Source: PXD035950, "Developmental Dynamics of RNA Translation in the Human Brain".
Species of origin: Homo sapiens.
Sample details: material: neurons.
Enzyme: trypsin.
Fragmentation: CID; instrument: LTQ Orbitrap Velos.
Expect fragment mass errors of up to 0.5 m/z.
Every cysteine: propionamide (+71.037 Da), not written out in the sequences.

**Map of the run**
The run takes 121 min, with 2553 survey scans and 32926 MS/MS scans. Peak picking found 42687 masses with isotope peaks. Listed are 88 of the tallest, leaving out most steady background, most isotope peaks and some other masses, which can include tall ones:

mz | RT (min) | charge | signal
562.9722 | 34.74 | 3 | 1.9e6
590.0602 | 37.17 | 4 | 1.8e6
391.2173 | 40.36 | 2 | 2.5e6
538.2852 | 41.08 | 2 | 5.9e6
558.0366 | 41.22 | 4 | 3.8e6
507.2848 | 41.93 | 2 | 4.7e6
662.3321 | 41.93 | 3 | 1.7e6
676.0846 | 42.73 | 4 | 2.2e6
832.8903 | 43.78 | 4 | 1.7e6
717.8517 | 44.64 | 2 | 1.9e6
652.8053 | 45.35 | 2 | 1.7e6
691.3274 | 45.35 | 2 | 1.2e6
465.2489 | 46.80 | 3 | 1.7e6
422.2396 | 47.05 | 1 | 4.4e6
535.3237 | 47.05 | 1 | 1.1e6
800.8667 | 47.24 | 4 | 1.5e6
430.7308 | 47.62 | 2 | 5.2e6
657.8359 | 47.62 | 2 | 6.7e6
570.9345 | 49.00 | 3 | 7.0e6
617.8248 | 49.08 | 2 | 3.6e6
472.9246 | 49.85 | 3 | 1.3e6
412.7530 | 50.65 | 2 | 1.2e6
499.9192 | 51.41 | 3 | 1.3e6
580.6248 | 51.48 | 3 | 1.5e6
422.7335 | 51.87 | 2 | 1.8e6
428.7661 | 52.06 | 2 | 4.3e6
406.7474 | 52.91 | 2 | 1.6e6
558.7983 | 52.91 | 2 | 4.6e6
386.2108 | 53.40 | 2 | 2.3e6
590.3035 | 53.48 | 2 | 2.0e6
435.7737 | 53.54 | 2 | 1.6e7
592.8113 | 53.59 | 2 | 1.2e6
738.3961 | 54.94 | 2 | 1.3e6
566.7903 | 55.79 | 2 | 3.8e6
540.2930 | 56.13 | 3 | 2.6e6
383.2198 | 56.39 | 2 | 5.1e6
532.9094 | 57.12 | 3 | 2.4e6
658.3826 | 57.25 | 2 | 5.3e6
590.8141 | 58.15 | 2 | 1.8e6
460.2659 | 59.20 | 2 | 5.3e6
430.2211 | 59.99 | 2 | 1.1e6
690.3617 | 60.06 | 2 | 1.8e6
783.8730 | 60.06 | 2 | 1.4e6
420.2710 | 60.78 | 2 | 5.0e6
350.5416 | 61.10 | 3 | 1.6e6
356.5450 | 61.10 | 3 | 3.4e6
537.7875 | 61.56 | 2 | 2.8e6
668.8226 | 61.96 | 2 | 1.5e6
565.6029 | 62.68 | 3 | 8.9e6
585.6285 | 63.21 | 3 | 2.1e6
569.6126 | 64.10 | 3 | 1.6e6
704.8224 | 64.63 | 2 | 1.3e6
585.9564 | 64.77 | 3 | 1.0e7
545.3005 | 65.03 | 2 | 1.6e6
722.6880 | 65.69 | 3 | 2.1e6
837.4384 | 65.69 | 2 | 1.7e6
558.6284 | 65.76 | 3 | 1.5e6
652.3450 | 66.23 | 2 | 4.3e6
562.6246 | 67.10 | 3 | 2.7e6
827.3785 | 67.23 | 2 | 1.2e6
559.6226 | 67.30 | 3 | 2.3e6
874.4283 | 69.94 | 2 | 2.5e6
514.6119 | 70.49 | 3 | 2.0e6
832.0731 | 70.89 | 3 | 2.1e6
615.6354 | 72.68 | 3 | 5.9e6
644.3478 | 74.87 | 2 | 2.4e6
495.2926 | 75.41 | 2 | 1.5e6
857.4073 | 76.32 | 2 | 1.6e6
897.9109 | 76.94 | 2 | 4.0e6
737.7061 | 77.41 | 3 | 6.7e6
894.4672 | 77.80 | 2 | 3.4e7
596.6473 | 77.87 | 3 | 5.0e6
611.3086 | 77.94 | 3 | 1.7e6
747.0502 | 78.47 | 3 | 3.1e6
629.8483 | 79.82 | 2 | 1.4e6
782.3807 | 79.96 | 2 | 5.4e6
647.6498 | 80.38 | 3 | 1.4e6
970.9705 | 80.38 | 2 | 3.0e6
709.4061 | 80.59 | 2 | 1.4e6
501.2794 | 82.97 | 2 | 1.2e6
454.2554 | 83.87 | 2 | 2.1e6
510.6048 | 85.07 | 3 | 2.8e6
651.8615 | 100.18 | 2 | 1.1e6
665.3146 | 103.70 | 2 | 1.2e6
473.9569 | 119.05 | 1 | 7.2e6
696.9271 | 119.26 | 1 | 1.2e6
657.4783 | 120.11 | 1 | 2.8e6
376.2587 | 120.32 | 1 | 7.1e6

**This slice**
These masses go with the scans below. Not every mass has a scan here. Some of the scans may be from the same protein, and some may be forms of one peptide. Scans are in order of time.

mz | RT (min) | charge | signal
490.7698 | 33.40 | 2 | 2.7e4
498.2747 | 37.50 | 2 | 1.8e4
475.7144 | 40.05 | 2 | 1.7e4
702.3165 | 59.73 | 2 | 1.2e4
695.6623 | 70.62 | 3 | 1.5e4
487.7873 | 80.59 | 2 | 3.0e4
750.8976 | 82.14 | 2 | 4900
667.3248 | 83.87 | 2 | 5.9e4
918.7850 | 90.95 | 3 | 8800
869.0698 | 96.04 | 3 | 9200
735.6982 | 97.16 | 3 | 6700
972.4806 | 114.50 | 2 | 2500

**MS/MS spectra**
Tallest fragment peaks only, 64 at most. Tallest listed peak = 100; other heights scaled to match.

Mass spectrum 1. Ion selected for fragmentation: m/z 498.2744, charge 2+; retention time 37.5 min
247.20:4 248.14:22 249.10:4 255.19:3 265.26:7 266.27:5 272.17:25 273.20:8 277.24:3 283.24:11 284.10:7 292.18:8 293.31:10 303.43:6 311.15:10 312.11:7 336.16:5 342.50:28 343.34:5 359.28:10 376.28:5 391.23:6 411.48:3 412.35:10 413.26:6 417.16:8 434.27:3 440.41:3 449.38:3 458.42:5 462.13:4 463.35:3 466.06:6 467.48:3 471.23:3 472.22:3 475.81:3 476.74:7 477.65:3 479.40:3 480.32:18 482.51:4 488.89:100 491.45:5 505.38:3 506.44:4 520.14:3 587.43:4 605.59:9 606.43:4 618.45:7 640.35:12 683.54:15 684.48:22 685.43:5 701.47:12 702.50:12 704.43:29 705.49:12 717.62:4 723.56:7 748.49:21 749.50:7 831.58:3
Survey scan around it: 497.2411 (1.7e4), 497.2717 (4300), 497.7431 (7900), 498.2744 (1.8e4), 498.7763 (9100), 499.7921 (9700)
Peak labels: y2+ = 248.14, y6+ = 704.43, b2+ = 292.18, b3+ = 391.23, b6+ = 748.49, y5-H2O+ = 587.43, precursor-H2O++ = 488.89, y6+ isotope = 705.49, b6+ isotope = 749.50
Suggested sequence: YKVELDTK
Confidence: very likely
Other contenders: -
Protein: Transthyretin (TTR, O46375, Bos taurus), a common contaminant

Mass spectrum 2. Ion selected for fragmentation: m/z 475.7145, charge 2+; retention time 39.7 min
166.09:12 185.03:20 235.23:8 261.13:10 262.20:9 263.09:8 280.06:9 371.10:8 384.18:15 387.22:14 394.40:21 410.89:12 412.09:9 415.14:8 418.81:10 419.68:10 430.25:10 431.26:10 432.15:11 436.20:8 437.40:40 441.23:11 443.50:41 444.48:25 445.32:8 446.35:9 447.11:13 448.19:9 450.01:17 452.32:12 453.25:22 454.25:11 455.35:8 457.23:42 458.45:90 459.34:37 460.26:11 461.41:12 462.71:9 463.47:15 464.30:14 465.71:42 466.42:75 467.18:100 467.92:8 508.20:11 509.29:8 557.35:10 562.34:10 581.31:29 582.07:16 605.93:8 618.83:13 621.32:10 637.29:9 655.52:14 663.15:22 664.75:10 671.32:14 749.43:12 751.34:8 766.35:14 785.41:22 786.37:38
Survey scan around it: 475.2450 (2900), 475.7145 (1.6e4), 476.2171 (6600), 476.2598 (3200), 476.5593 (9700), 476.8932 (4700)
Peak labels: y1+ = 166.09, y2+ = 280.06, y3+ = 394.40, y4+ = 508.20, y5+ = 637.29, y6+ = 766.35, b2+ = 185.03, b4+ = 443.50, b5+ = 557.35, b6+ = 671.32, b7+ = 785.41, precursor-H2O++ = 467.18
Suggested sequence: AIEENNNF
Confidence: likely
Other contenders: ALEENNNF [long shot]
Protein: Stathmin (STMN1, P16949) (or a close relative)

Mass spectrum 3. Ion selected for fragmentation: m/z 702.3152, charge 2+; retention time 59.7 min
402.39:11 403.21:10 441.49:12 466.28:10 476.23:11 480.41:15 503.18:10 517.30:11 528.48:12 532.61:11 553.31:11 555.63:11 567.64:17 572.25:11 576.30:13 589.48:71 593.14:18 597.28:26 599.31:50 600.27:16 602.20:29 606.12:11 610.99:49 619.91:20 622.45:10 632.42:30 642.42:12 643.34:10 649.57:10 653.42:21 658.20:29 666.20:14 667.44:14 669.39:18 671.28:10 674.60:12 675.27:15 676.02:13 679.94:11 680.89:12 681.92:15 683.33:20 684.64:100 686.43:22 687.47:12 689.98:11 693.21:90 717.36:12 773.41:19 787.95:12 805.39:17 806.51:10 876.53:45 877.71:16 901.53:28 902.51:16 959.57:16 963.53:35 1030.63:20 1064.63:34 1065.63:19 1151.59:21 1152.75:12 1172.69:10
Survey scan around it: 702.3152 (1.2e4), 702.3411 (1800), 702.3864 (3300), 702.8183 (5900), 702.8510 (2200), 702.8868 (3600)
Peak labels: y4+ = 503.18, y7+ = 805.39, b3+ = 403.21, b5+ = 599.31, b6+ = 686.43, b7+ = 773.41, b8+ = 901.53, b9+ = 1064.63, b10+ = 1151.59, b6-NH3+ = 669.39, precursor-H2O++ = 693.21, b5+ isotope = 600.27, b6+ isotope = 687.47, y7+ isotope = 806.51, b8+ isotope = 902.51, b9+ isotope = 1065.63, b10+ isotope = 1152.75
Suggested sequence: MRDPVSSQYSSF
Confidence: near certain
Other contenders: -
Protein: Protein AF1q (MLLT11, Q13015)

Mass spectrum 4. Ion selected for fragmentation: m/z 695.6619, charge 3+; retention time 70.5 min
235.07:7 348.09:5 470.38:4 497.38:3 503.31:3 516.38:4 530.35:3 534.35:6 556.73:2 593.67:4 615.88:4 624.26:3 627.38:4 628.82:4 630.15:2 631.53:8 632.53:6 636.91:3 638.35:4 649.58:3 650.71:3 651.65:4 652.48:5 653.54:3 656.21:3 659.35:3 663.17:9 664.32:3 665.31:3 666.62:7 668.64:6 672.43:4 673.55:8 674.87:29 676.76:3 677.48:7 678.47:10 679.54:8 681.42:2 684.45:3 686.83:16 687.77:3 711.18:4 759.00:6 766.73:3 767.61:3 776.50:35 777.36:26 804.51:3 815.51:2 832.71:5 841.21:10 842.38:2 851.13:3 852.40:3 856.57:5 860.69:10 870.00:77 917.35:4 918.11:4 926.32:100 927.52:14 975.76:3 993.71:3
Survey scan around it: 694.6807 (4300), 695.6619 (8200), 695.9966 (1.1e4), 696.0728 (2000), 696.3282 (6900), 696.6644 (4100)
Peak labels: y7+ = 684.45, y9+ = 856.57, y13++ = 677.48, y15++ = 776.50, y16++ = 841.21, y18++ = 926.32, b2+ = 235.07, b5+ = 534.35, b6+ = 631.53, y17-H2O++ = 860.69
Suggested sequence: SM[+15.9949]IGEPTNFVHTAHVGSGDL
Confidence: near certain
Other contenders: -
Protein: CDC42 small effector protein 2 (CDC42SE2, Q9NRR3)

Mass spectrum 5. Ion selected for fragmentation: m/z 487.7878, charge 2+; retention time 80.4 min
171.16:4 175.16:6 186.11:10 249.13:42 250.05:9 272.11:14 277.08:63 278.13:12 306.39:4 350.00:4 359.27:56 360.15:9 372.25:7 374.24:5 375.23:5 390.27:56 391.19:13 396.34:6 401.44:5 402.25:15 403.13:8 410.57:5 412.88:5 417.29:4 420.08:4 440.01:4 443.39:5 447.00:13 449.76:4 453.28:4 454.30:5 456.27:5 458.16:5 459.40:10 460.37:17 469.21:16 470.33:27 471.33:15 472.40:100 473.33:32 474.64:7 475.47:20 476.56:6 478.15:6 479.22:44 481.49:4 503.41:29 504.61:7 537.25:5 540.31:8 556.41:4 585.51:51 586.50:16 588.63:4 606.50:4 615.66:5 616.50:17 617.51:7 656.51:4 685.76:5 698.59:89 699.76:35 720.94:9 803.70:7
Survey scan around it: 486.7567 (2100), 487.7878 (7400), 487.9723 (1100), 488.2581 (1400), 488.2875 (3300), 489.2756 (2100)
Peak labels: y1+ = 175.16, y3+ = 359.27, y4+ = 472.40, y5+ = 585.51, y6+ = 698.59, b2+ = 277.08, b3+ = 390.27, b4+ = 503.41, b5+ = 616.50, y4-H2O+ = 454.30, b3-H2O+ = 372.25, a2+ = 249.13, precursor-H2O++ = 479.22, y3+ isotope = 360.15, b3+ isotope = 391.19, y4+ isotope = 473.33, b4+ isotope = 504.61, y5+ isotope = 586.50, b5+ isotope = 617.51, y6+ isotope = 699.76
Suggested sequence: FELILSPR
Confidence: near certain
Other contenders: -
Protein: Stathmin (STMN1, P16949)

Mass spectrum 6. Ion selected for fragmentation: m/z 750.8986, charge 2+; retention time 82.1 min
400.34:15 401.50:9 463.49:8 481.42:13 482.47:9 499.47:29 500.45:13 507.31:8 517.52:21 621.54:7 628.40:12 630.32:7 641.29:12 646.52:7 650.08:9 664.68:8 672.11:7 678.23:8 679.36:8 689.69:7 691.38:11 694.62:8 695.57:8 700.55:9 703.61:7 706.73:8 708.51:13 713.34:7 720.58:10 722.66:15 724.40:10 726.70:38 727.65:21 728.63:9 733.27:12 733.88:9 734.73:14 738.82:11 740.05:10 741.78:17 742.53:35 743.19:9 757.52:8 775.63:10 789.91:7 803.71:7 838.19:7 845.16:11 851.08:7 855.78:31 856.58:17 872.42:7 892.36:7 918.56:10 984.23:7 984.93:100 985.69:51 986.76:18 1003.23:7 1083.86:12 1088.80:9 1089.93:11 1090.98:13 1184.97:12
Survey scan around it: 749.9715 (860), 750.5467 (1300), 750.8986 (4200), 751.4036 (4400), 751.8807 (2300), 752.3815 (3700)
Peak labels: y3+ = 401.50, y6+ = 726.70, y7+ = 855.78, y8+ = 984.93, y9+ = 1083.86, y10+ = 1184.97, y11++ = 650.08, b5+ = 517.52, b6+ = 646.52, b7+ = 775.63, b4-H2O+ = 400.34, b7-H2O+ = 757.52, b5-H2O+ or y4-NH3+ = 499.47, y6+ isotope = 727.65
Suggested sequence: TTNTVEEPLDLIR
Confidence: near certain
Other contenders: -
Protein: U6 snRNA-associated Sm-like protein LSm3 (LSM3, P62310)

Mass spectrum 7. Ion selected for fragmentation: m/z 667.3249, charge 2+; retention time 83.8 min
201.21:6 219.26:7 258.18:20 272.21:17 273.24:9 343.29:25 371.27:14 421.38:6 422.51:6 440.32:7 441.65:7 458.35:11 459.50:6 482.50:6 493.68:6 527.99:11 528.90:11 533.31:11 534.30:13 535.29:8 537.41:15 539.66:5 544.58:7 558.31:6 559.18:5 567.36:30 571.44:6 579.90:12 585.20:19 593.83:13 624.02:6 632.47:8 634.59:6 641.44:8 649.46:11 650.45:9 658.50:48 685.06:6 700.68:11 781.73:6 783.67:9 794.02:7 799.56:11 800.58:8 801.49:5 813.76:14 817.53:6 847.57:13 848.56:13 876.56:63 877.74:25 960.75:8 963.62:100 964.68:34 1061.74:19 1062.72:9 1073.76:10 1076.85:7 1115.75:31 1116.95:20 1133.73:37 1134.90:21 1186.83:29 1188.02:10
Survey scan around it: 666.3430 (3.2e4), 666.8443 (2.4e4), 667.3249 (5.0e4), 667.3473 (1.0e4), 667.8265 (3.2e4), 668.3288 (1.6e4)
Peak labels: y2+ = 219.26, y5+ = 632.47, y7+ = 876.56, y8+ = 963.62, y8++ = 482.50, y9+ = 1076.85, y10+ = 1133.73, y10++ = 567.36, y11++ = 624.02, b3+ = 258.18, b4+ = 371.27, b5+ = 458.35, b10+ = 1115.75, b11+ = 1186.83, b5-H2O+ = 440.32, b6-H2O+ = 537.41, a4+ = 343.29, precursor-H2O++ = 658.50, y7+ isotope = 877.74, y8+ isotope = 964.68, y10+ isotope = 1134.90, b11+ isotope = 1188.02
Suggested sequence: SLGISPFHEFAE
Confidence: near certain
Other contenders: -
Protein: Transthyretin (TTR, O46375, Bos taurus), a common contaminant

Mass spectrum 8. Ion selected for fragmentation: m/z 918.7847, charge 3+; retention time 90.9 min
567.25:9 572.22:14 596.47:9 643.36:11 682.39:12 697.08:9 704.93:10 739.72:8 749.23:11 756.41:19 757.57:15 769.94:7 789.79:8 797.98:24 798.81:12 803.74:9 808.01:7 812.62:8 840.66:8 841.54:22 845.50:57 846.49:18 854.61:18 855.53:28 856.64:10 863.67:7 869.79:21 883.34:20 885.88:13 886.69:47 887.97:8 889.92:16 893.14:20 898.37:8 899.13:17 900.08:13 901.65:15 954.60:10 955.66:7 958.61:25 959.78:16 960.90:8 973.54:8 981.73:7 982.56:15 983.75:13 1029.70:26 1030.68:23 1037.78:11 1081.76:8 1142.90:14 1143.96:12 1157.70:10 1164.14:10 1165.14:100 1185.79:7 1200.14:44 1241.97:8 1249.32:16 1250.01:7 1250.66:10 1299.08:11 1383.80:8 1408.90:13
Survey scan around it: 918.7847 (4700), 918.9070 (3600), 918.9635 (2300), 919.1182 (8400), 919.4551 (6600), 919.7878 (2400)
Peak labels: y4+ = 567.25, y5+ = 682.39, y6+ = 845.50, y7+ = 958.61, y8+ = 1029.70, y9+ = 1142.90, y10+ = 1241.97, y15++ = 885.88, y20++ = 1164.14, y22++ = 1249.32, b16++ = 863.67, b17++ = 899.13, b16-H2O++ = 854.61, y6+ isotope = 846.49, y7+ isotope = 959.78, y9+ isotope = 1143.96
Suggested sequence: Q[+0.9840]QVAPTDDETGKELVLALYDYQEK
Confidence: long shot
Other contenders: QQ[+0.9840]VAPTDDETGKELVLALYDYQEK [long shot]
Protein: Spectrin alpha chain, non-erythrocytic 1 (SPTAN1, Q13813), if the peptide is right

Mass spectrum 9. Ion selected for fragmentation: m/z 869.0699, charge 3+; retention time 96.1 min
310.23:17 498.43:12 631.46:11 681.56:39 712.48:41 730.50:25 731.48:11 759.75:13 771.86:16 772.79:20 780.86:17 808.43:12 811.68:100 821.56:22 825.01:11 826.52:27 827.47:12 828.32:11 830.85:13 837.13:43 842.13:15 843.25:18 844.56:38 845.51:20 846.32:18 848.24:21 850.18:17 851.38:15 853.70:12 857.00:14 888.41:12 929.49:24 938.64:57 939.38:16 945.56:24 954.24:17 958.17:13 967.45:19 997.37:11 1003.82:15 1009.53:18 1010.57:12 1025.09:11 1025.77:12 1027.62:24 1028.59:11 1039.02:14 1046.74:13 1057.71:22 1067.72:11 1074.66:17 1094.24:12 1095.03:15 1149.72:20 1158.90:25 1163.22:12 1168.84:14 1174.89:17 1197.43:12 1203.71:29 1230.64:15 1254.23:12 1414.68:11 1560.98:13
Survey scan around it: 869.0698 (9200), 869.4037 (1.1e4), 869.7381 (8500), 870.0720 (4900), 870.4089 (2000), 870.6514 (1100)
Peak labels: y2+ = 310.23, y5+ = 681.56, y6+ = 844.56, y7+ = 945.56, y8+ = 1074.66, y9+ = 1203.71, y12+ = 1560.98, y12++ = 780.86, y13++ = 837.13, y14++ = 888.41, y15++ = 938.64, b6+ = 631.46, b7+ = 730.50, y6-H2O+ = 826.52, b7-H2O+ = 712.48, b17-H2O++ = 954.24, b18++ or b10-H2O+ = 1027.62, b7+ isotope = 731.48, y6-H2O+ isotope = 827.47, y6+ isotope = 845.51
Suggested sequence: GDVEETVTTIEIDEETYEEIYK
Confidence: near certain
Other contenders: -
Protein: U6 snRNA-associated Sm-like protein LSm3 (LSM3, P62310)

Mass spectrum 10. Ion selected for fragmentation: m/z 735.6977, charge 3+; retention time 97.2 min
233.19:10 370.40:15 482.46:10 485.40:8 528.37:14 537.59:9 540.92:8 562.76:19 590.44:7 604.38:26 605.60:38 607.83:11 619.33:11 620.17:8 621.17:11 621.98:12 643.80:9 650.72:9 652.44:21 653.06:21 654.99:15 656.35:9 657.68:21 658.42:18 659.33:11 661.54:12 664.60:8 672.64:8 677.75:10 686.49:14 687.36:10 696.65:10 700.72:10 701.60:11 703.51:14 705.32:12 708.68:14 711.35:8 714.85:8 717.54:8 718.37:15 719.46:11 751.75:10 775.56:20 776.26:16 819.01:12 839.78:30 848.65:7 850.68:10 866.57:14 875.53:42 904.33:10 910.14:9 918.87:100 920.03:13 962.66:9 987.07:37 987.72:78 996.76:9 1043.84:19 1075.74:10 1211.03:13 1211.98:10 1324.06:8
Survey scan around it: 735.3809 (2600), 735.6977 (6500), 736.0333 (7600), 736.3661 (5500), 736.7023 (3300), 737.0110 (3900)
Peak labels: y2+ = 233.19, y3+ = 370.40, y5+ = 528.37, y6+ = 656.35, b10++ = 562.76, b11++ = 619.33, b12++ = 654.99, b14++ = 775.56, b15++ = 839.78, b17++ = 918.87, b18++ = 987.07, b19++ = 1043.84
Suggested sequence: SNHEEEVADLLAQIQASHIT
Confidence: likely
Other contenders: -
Protein: Neurofilament medium polypeptide (NEFM, P07197), if the peptide is right

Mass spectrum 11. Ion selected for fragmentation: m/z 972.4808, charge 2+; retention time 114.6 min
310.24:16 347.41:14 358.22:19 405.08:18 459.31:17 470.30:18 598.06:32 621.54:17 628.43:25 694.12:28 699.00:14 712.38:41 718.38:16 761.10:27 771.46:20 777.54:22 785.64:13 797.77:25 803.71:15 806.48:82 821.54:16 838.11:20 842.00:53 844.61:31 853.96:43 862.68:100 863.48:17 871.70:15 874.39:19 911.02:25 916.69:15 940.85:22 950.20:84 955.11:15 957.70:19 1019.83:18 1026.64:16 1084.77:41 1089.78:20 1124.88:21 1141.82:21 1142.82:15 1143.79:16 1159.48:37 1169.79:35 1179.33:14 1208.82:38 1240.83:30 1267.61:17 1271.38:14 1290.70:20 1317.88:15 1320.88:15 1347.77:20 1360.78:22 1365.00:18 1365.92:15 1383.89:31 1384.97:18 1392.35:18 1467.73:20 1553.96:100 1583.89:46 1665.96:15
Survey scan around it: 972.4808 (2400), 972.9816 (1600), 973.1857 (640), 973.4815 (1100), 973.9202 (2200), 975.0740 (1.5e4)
Peak labels: none
Suggested sequence: unknown

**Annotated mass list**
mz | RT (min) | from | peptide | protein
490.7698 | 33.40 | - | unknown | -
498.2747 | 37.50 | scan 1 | YKVELDTK | TTR of Bos taurus, a contaminant
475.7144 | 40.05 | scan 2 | AIEENNNF (I or L uncertain) | STMN1 (or a close relative)
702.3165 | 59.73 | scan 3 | MRDPVSSQYSSF | MLLT11
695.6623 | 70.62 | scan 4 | SM[+15.9949]IGEPTNFVHTAHVGSGDL | CDC42SE2
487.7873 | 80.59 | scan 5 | FELILSPR | STMN1
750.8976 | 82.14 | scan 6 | TTNTVEEPLDLIR | LSM3
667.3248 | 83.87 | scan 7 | SLGISPFHEFAE | TTR of Bos taurus, a contaminant
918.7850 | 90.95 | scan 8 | Q[+0.9840]QVAPTDDETGKELVLALYDYQEK (only a guess) | SPTAN1, if the peptide is right
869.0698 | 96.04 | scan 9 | GDVEETVTTIEIDEETYEEIYK | LSM3
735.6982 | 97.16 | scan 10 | SNHEEEVADLLAQIQASHIT (uncertain) | NEFM, if the peptide is right
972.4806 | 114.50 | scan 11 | unknown | -

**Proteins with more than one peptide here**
- Scans 1 and 7: 2 peptides of Transthyretin (TTR, O46375, Bos taurus), a common contaminant. These scans cover residues 89-96 and 101-112 of its 147 residues.
- Scans 2 and 5: 2 peptides of Stathmin (STMN1, P16949). These scans cover residues 20-27 and 86-93 of its 149 residues. 1 of the peptides could also come from a close relative.
- Scans 6 and 9: 2 peptides of U6 snRNA-associated Sm-like protein LSm3 (LSM3, P62310). These scans cover residues 10-22 and 55-76 of its 102 residues.